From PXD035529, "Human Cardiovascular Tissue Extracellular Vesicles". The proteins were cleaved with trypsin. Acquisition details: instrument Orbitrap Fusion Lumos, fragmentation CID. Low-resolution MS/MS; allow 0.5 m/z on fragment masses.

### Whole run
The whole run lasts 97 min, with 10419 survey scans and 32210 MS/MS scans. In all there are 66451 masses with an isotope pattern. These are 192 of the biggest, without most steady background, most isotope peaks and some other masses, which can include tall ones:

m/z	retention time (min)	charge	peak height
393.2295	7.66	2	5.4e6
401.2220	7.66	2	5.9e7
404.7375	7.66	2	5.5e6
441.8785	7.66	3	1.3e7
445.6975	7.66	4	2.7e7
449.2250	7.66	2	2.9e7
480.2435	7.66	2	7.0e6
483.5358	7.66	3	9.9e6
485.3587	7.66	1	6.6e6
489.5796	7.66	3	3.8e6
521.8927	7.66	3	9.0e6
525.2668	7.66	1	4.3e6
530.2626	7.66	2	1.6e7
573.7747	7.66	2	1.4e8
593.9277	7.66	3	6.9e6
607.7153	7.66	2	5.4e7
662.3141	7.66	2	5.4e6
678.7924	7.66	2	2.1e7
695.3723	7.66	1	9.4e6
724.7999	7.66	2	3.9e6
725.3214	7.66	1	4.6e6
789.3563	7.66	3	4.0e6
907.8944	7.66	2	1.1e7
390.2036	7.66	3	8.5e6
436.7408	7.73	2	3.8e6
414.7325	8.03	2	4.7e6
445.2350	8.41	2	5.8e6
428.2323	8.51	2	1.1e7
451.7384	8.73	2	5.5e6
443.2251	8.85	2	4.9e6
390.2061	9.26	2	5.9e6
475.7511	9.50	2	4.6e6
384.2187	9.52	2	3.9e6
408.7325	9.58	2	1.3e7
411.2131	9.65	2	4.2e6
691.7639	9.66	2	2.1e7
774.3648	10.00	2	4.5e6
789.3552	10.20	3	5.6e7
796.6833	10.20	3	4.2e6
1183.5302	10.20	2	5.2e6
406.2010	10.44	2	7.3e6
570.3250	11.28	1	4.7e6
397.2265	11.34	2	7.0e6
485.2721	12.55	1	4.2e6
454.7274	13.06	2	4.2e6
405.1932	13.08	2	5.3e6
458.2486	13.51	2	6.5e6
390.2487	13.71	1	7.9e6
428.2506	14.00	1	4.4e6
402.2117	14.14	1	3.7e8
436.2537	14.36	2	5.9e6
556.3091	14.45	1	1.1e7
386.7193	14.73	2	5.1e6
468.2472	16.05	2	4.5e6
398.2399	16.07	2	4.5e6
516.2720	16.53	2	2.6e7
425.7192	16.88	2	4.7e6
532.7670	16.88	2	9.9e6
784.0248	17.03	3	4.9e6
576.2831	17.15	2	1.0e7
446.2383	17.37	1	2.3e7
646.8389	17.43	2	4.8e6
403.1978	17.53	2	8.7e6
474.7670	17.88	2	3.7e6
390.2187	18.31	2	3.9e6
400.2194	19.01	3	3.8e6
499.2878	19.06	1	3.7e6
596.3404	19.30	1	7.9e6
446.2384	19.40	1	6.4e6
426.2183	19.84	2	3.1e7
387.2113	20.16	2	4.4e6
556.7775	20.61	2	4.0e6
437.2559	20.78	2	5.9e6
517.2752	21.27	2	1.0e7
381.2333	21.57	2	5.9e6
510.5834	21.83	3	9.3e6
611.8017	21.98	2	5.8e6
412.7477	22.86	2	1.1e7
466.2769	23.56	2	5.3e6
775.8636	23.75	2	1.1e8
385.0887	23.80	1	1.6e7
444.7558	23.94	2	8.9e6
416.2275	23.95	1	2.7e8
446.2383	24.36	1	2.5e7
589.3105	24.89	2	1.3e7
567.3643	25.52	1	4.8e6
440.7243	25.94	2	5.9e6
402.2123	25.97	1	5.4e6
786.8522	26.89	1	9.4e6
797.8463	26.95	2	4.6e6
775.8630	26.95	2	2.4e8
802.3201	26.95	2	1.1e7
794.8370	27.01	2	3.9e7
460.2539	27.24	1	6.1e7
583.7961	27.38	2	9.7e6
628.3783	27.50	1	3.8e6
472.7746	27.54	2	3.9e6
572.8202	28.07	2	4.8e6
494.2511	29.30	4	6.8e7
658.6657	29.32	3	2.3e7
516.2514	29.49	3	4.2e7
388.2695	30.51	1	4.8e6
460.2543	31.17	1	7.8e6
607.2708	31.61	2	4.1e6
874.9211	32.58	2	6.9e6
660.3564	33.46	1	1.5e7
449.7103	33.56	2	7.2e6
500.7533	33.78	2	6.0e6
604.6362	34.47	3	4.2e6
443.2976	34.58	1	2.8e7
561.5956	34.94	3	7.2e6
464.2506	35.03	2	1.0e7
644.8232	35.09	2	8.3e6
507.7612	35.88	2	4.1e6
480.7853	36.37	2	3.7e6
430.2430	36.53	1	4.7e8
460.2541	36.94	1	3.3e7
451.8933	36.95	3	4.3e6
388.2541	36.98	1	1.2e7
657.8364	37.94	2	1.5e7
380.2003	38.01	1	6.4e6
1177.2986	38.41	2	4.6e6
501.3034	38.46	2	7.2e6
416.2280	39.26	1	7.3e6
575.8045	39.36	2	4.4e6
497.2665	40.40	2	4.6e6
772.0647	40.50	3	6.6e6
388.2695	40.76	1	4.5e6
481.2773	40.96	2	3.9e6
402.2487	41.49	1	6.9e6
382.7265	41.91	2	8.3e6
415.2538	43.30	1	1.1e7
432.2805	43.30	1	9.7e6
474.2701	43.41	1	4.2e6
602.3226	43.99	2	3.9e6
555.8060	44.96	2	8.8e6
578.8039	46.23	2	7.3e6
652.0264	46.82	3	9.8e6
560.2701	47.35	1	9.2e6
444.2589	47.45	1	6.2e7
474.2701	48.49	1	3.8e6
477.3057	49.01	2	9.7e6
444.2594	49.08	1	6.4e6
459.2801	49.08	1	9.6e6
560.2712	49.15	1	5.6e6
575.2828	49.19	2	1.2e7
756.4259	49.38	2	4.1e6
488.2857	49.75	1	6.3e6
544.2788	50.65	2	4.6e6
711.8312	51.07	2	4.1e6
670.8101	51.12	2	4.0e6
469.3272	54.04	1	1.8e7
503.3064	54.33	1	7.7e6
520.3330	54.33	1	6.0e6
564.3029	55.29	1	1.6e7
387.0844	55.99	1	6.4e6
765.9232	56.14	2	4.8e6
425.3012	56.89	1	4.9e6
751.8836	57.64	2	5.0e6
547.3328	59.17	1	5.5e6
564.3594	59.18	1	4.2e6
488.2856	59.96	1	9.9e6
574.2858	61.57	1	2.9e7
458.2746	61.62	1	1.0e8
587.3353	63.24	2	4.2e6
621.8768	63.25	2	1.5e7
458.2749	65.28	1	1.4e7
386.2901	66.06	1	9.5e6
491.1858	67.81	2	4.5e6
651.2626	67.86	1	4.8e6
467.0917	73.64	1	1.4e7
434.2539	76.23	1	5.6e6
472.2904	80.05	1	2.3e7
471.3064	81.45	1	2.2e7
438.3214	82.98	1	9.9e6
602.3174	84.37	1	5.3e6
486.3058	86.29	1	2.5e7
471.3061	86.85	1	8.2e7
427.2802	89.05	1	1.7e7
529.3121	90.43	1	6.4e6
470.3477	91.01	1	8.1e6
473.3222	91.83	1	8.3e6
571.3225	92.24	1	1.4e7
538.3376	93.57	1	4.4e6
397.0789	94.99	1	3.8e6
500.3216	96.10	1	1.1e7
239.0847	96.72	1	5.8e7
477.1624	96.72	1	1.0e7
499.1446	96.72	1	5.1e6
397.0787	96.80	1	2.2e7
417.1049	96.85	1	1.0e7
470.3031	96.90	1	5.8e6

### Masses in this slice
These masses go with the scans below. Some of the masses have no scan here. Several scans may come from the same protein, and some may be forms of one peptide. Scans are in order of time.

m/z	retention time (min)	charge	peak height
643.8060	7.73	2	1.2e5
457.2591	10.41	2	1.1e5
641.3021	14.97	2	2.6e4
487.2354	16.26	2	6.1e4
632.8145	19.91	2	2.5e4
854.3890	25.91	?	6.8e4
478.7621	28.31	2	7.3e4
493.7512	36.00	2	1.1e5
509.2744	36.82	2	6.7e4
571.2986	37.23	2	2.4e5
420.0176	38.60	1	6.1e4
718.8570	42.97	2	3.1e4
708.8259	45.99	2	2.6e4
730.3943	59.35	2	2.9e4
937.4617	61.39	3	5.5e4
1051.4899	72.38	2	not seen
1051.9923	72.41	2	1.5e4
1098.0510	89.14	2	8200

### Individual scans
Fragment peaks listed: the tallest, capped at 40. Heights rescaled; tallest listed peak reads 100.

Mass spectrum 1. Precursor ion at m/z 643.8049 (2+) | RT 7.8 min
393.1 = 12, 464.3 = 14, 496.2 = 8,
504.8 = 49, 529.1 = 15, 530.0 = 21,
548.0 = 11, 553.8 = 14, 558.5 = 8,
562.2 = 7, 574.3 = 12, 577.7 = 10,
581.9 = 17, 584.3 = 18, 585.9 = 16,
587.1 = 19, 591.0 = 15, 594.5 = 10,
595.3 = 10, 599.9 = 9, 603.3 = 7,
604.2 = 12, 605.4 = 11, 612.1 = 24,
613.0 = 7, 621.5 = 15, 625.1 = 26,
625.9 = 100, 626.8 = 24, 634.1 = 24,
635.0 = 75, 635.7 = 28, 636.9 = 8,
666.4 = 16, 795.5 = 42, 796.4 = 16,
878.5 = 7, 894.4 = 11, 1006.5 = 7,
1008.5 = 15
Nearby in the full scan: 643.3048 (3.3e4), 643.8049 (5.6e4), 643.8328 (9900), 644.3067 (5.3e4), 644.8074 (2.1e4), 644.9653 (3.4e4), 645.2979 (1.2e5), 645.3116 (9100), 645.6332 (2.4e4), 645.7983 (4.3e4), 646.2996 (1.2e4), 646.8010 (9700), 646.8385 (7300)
Leading candidate: YDNVENNYKK (confident)
From: Protein of uncharacterized function (DUF2479) (NCTC503_02172, A0A4U9RQE4, Hathewaya histolytica)
Ion assignments:
- 393.1: b3
- 464.3: a4
- 504.8: y8++
- 603.3: b5-H2O
- 604.2: b5-NH3
- 635.0: p-H2O++
- 666.4: y5
- 795.5: y6
- 796.4: y6 13C
- 894.4: y7
- 1008.5: y8

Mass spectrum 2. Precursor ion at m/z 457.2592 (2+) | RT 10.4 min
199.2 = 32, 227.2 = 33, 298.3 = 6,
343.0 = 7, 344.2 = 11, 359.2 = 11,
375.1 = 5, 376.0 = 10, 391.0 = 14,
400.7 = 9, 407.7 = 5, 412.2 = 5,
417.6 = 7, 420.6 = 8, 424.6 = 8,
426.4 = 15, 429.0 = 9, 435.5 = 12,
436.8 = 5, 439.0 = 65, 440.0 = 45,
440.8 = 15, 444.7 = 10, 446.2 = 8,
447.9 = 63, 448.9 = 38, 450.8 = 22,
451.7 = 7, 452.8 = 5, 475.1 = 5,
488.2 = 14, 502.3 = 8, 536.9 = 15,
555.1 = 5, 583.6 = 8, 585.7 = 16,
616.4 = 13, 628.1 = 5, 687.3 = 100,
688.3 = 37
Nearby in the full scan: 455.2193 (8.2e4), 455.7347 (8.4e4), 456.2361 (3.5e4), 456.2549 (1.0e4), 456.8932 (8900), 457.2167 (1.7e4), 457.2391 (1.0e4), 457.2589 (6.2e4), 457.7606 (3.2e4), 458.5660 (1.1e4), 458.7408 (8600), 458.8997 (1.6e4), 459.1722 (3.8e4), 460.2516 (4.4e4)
Leading candidate: IIAQEPSR (confident)
From: Peptide ABC transporter substrate-binding protein (oppA_5, A0A4U9RLL0, Hathewaya histolytica)
Ion assignments:
- 199.2: a2
- 227.2: b2
- 298.3: b3
- 344.2: y6++
- 359.2: y3
- 400.7: y7++
- 426.4: b4
- 447.9: p-H2O++
- 488.2: y4
- 616.4: y5
- 687.3: y6
- 688.3: y6 13C

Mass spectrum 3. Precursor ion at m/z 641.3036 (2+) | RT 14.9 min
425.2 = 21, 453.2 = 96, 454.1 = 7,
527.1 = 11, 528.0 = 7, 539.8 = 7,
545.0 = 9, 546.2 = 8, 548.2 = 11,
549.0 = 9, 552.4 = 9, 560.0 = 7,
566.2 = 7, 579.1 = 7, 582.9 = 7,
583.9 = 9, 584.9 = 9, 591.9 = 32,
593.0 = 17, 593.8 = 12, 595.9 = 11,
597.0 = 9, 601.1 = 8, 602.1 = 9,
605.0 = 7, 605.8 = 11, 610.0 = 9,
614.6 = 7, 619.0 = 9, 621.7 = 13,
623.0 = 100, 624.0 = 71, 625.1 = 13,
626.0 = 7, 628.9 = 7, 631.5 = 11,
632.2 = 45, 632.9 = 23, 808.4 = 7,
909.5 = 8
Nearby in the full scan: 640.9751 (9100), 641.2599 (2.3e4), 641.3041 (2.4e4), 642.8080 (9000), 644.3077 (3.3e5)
Leading candidate: no confident match

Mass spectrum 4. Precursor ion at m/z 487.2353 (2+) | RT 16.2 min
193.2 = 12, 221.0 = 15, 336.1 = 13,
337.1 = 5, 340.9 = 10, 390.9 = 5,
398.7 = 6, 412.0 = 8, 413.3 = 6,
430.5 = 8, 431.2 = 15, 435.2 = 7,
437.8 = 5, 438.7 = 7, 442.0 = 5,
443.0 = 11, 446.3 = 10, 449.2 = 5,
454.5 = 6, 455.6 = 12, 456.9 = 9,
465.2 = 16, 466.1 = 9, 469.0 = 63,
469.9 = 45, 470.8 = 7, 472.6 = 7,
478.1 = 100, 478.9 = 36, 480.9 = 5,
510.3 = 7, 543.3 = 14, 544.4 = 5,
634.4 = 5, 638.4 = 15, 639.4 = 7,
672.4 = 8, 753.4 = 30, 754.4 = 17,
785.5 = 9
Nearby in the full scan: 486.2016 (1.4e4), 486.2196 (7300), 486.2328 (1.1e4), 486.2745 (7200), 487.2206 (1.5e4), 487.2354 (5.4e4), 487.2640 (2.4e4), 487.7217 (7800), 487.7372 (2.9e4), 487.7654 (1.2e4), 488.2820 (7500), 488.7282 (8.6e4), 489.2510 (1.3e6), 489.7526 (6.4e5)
Leading candidate: GYDGATVYK (fairly confident)
From: Peptide ABC transporter substrate-binding protein (oppA_5, A0A4U9RLL0, Hathewaya histolytica)
Ion assignments:
- 193.2: a2
- 221.0: b2
- 336.1: b3
- 478.1: p-H2O++
- 510.3: y4
- 638.4: y6
- 639.4: y6 13C
- 753.4: y7
- 754.4: y7 13C

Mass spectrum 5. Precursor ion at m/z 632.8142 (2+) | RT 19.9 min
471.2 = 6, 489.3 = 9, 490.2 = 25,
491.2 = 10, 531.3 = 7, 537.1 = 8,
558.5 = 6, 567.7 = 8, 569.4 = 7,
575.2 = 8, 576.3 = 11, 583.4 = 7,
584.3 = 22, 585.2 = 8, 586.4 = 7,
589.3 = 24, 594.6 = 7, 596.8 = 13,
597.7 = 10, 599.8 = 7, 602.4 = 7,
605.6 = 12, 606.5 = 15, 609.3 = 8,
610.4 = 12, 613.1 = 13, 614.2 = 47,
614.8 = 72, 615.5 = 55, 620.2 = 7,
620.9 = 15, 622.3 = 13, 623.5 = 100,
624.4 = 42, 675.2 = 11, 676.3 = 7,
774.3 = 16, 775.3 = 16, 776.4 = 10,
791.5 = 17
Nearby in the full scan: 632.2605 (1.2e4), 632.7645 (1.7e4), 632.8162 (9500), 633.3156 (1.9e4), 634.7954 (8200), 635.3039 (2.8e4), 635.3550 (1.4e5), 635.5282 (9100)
Leading candidate: VSDATGQMNLTK (fairly confident)
From: Macrophage-capping protein (CAPG, P40121)
Ion assignments:
- 531.3: b6
- 583.4: y11++
- 589.3: y5-NH3
- 606.5: y5
- 623.5: p-H2O++
- 791.5: y7

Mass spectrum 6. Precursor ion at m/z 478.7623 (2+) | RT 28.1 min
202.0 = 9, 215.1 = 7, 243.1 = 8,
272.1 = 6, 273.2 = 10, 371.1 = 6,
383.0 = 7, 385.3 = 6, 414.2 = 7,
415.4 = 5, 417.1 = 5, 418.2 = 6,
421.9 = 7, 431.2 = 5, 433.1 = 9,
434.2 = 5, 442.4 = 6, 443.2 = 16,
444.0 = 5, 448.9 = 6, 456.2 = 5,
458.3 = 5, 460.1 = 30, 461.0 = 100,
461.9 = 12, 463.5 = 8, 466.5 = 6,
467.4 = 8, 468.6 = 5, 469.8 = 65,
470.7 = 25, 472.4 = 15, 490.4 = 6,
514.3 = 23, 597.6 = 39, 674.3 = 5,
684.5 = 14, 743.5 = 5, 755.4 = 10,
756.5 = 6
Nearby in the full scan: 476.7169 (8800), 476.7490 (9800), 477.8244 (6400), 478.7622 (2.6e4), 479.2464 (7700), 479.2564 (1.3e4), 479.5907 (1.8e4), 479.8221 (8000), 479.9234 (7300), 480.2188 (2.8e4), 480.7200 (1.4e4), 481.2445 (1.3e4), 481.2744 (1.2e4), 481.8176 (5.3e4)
Leading candidate: NSAGIELPR (confident)
From: NlpC/P60 family protein (spr, A0A4U9RM73, Hathewaya histolytica)
Ion assignments:
- 202.0: b2
- 272.1: y2
- 273.2: b3
- 385.3: y3
- 421.9: y8++
- 443.2: b5
- 469.8: p-H2O++
- 514.3: y4
- 684.5: y6
- 755.4: y7

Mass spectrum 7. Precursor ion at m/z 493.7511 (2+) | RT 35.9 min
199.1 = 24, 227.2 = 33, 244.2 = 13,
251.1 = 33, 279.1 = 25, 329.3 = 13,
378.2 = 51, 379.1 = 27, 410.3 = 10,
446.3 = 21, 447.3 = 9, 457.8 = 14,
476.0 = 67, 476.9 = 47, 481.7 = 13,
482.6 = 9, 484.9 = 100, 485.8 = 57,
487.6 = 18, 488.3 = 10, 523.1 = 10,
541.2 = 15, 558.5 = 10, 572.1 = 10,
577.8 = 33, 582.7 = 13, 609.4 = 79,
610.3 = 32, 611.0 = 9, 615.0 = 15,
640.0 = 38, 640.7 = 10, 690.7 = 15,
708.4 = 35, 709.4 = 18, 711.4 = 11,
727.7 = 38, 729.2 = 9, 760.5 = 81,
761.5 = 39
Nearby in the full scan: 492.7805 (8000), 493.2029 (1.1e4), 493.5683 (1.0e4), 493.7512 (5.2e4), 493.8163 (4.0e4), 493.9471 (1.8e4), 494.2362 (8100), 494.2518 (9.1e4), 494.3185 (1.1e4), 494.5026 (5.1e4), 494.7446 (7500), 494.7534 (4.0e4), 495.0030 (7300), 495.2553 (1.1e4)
Leading candidate: DYVYGITR (fairly confident)
From: Peptide ABC transporter substrate-binding protein (oppA_5, A0A4U9RLL0, Hathewaya histolytica)
Ion assignments:
- 251.1: a2
- 279.1: b2
- 378.2: b3
- 446.3: y4
- 484.9: p-H2O++
- 541.2: b4
- 609.4: y5
- 610.3: y5 13C
- 708.4: y6
- 709.4: y6 13C
- 711.4: b6

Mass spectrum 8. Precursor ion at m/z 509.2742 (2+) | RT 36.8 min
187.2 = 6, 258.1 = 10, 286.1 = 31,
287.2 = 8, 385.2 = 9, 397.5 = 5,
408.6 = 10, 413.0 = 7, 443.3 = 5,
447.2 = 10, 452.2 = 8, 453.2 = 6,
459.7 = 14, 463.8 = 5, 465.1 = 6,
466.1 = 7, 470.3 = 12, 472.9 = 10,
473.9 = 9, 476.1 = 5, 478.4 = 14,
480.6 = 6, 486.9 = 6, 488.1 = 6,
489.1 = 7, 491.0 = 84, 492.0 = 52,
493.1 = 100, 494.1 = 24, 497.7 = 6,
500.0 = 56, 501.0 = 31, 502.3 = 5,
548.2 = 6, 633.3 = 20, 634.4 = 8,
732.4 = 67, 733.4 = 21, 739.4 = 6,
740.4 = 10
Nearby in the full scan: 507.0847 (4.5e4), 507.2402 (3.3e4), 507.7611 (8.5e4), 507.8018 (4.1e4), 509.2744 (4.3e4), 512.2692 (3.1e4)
Leading candidate: VWVYPPEK (fairly confident)
From: Hemopexin (HPX, P02790)
Ion assignments:
- 258.1: a2 or y2-H2O
- 286.1: b2
- 385.2: b3
- 452.2: y4-H2O
- 459.7: y7++
- 470.3: y4
- 500.0: p-H2O++
- 548.2: b4
- 633.3: y5
- 634.4: y5 13C
- 732.4: y6
- 733.4: y6 13C

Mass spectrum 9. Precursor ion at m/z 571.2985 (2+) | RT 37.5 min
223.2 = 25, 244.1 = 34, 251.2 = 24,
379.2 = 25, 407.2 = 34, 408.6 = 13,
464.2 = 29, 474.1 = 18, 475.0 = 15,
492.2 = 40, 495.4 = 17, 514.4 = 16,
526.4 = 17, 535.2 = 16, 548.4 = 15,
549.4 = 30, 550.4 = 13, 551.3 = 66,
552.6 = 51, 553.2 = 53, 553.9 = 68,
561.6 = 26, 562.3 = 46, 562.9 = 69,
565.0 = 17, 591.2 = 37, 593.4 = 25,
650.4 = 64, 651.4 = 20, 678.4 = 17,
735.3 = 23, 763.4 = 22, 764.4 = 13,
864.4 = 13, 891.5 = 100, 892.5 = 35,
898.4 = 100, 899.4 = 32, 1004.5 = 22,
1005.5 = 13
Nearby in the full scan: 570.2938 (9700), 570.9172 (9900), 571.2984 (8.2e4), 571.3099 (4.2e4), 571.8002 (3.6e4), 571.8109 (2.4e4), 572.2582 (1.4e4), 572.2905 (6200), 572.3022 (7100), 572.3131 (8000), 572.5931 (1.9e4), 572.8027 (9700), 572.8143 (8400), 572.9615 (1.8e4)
Leading candidate: GGYTLVSGYPK (confident)
From: Hemopexin (HPX, P02790)
Ion assignments:
- 244.1: y2
- 379.2: b4
- 407.2: y3
- 464.2: y4
- 492.2: b5
- 514.4: y9++
- 551.3: y5
- 562.3: p-H2O++
- 591.2: b6
- 650.4: y6
- 651.4: y6 13C
- 678.4: b7
- 735.3: b8
- 763.4: y7
- 764.4: y7 13C
- 864.4: y8
- 898.4: b9
- 899.4: b9 13C

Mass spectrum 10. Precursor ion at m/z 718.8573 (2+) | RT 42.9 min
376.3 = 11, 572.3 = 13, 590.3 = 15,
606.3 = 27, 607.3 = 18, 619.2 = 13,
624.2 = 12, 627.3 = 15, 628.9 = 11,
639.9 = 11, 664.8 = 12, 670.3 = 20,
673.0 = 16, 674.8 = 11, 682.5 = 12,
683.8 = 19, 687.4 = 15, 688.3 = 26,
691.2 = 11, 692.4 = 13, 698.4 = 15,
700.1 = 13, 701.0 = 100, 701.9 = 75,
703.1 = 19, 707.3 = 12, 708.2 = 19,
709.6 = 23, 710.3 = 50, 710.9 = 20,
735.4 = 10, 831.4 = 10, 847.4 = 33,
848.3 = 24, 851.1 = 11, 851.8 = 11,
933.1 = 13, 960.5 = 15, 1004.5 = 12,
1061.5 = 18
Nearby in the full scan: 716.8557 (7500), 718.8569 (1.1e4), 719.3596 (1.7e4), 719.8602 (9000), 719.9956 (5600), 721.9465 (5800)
Leading candidate: M(+15.99)DLTILQSGTDAR (fairly confident)
From: Peptide ABC transporter substrate-binding protein (oppA_5, A0A4U9RLL0, Hathewaya histolytica)
Ion assignments:
- 376.3: b3
- 572.3: b5-H2O
- 590.3: b5
- 606.3: y6
- 710.3: p-H2O++
- 831.4: b7
- 847.4: y8
- 960.5: y9
- 1061.5: y10

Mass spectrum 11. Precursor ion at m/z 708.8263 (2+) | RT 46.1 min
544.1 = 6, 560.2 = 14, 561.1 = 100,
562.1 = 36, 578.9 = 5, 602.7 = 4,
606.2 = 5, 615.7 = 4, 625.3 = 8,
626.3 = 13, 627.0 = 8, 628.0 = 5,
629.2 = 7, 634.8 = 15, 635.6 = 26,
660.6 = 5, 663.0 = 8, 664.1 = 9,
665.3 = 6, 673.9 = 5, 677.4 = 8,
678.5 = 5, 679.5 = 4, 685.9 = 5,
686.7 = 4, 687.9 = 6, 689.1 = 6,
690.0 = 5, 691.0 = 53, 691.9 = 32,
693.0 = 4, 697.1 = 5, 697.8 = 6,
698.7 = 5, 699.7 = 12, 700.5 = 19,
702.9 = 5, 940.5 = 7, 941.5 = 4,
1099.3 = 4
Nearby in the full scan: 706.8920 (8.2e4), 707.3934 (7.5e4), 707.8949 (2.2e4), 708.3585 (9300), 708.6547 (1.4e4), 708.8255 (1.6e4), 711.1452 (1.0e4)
Leading candidate: EFAEFEQQNFK (tentative)
From: Peptide ABC transporter substrate-binding protein (oppA_5, A0A4U9RLL0, Hathewaya histolytica), if the peptide is right
Ion assignments:
- 606.2: b5-H2O
- 635.6: y10-H2O++
- 664.1: y5
- 699.7: p-H2O++
- 940.5: y7
- 941.5: y7 13C

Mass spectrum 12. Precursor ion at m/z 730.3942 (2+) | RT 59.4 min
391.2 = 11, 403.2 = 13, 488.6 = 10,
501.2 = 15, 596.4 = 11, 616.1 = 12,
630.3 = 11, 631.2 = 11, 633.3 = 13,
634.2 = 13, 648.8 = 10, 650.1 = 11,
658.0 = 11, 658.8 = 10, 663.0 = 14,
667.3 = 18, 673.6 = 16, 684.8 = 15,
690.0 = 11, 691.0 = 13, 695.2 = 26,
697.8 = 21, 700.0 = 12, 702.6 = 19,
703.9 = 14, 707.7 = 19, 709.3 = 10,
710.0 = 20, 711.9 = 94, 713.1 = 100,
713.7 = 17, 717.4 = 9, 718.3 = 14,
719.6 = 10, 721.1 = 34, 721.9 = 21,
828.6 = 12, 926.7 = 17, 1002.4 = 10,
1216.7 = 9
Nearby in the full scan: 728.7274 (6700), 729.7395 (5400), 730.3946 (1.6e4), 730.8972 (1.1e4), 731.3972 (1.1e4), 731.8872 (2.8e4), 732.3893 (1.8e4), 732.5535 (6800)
Leading candidate: EQYLNVVLGAEPK (fairly confident)
From: Peptide ABC transporter substrate-binding protein (oppA_5, A0A4U9RLL0, Hathewaya histolytica)
Ion assignments:
- 403.2: b3-H2O
- 501.2: y5
- 596.4: y6-H2O
- 630.3: b5-H2O
- 631.2: b5-NH3
- 713.1: y7
- 721.1: p-H2O++
- 828.6: b7-H2O
- 926.7: y9
- 1216.7: b11

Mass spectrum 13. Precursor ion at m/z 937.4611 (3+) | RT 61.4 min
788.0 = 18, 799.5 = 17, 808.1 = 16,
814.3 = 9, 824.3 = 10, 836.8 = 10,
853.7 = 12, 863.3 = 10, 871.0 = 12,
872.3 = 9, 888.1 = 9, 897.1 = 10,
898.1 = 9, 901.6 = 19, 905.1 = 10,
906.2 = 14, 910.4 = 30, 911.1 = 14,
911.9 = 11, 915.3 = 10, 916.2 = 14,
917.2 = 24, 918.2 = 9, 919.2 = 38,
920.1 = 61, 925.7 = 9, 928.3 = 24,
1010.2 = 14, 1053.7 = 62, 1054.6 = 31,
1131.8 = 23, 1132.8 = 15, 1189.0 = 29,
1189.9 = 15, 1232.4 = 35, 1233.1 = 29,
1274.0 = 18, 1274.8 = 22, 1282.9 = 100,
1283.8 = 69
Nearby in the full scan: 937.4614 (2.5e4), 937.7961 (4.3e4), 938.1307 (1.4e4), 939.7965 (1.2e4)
Leading candidate: M(+15.99)VTSNGVSYLQSEWVGKEPSPTELR (confident)
From: Protein of uncharacterized function (DUF2479) (NCTC503_02172, A0A4U9RQE4, Hathewaya histolytica)
Ion assignments:
- 799.5: y7
- 808.1: y14++
- 872.3: y15++
- 1010.2: y17++
- 1053.7: y18++
- 1131.8: y20++
- 1189.0: y21++ or b22-H2O++
- 1232.4: y22++
- 1282.9: y23++

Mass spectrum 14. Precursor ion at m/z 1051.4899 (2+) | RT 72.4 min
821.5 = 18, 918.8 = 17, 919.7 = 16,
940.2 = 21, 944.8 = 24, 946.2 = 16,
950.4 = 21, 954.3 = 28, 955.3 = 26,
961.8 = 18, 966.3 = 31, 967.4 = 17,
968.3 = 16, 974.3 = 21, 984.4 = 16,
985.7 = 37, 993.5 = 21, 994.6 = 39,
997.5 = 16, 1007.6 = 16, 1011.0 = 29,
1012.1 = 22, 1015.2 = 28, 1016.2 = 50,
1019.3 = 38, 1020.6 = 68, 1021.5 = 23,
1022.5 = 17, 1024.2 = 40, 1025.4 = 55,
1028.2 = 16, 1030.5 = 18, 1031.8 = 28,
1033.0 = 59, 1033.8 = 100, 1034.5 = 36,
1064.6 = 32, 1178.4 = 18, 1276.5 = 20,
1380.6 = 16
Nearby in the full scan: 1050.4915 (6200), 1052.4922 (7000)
Leading candidate: ASDSYSSQVLNEVM(+15.99)EGLTR (fairly confident)
From: Peptide ABC transporter substrate-binding protein (oppA_5, A0A4U9RLL0, Hathewaya histolytica)
Ion assignments:
- 821.5: y7
- 950.4: y8
- 1016.2: y18++
- 1064.6: y9
- 1276.5: y11
- 1380.6: b13

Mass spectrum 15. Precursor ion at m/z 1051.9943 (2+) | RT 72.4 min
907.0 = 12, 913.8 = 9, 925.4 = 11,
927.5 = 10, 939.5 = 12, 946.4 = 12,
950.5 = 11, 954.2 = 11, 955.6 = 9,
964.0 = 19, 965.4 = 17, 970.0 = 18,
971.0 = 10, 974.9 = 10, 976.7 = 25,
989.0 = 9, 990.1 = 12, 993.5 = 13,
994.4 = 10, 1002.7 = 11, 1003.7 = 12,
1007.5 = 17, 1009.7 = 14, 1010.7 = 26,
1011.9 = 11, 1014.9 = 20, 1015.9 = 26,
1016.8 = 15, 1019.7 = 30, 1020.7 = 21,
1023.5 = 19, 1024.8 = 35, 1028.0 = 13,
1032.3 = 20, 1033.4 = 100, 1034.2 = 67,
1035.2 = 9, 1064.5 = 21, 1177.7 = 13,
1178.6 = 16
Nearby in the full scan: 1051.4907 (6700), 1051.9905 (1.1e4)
Leading candidate: ASDSYSSQVLNEVM(+15.99)EGLTR at M+1 (tentative)
From: Peptide ABC transporter substrate-binding protein (oppA_5, A0A4U9RLL0, Hathewaya histolytica), if the peptide is right
Ion assignments:
- 925.4: b9
- 950.5: y8
- 1064.5: y9
- 1177.7: y10

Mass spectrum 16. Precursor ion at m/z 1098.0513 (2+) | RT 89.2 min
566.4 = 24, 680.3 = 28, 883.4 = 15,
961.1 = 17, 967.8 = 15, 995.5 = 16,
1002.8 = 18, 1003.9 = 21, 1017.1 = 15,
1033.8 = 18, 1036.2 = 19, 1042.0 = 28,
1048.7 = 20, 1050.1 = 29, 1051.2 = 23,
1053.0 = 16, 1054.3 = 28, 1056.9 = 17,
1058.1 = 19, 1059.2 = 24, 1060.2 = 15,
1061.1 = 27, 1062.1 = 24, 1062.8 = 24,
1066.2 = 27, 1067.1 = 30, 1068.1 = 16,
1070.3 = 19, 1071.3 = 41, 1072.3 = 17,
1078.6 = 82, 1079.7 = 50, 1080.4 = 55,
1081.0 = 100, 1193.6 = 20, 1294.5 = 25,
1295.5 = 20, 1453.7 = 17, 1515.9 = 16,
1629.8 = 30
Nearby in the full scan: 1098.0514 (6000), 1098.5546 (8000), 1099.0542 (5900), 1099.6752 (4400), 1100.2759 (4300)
Leading candidate: DGGTVILSSATDPTSLNPFFR (fairly confident)
From: Putative oligopeptide ABC transporter oligopeptide-binding protein (appA, A0A4U9R3V3, Hathewaya histolytica)
Ion assignments:
- 566.4: y4
- 680.3: y5
- 883.4: b10-H2O or y16++
- 1078.6: y9
- 1079.7: y9 13C
- 1193.6: y10
- 1294.5: y11
- 1295.5: y11 13C
- 1515.9: b16
- 1629.8: b17

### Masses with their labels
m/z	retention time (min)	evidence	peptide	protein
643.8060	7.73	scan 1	YDNVENNYKK	Protein of uncharacterized function (DUF2479) (A0A4U9RQE4)
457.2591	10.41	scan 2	IIAQEPSR	Peptide ABC transporter substrate-binding protein (A0A4U9RLL0)
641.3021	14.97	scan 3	no label	-
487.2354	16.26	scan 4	GYDGATVYK	Peptide ABC transporter substrate-binding protein (A0A4U9RLL0)
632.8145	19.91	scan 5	VSDATGQMNLTK	CAPG
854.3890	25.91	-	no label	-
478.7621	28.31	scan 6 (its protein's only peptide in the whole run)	NSAGIELPR	spr (rests on one peptide)
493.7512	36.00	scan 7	DYVYGITR	Peptide ABC transporter substrate-binding protein (A0A4U9RLL0)
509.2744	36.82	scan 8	VWVYPPEK	HPX
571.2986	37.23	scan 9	GGYTLVSGYPK	HPX
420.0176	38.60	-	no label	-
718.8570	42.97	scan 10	M(+15.99)DLTILQSGTDAR	Peptide ABC transporter substrate-binding protein (A0A4U9RLL0)
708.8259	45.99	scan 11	EFAEFEQQNFK (uncertain)	Peptide ABC transporter substrate-binding protein (A0A4U9RLL0), if the peptide is right
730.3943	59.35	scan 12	EQYLNVVLGAEPK	Peptide ABC transporter substrate-binding protein (A0A4U9RLL0)
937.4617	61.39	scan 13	M(+15.99)VTSNGVSYLQSEWVGKEPSPTELR	Protein of uncharacterized function (DUF2479) (A0A4U9RQE4)
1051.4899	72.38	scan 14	ASDSYSSQVLNEVM(+15.99)EGLTR	Peptide ABC transporter substrate-binding protein (A0A4U9RLL0)
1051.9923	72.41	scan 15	ASDSYSSQVLNEVM(+15.99)EGLTR at M+1 (uncertain)	Peptide ABC transporter substrate-binding protein (A0A4U9RLL0), if the peptide is right
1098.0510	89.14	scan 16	DGGTVILSSATDPTSLNPFFR	appA

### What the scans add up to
- Scans 1 and 13: 2 peptides of Protein of uncharacterized function (DUF2479) (NCTC503_02172, A0A4U9RQE4, Hathewaya histolytica). These scans cover residues 151-160 and 204-228 of its 403 residues.
- Scans 2, 4, 7, 10, 12 and 14: 6 peptides of Peptide ABC transporter substrate-binding protein (oppA_5, A0A4U9RLL0, Hathewaya histolytica). These scans cover residues 42-54, 61-79, 125-132, 257-264, 298-306 and 399-411 of its 558 residues. Scans 11 and 15 may belong here too.
- Scans 8 and 9: 2 peptides of Hemopexin (HPX, P02790). These scans cover residues 116-123 and 333-343 of its 462 residues.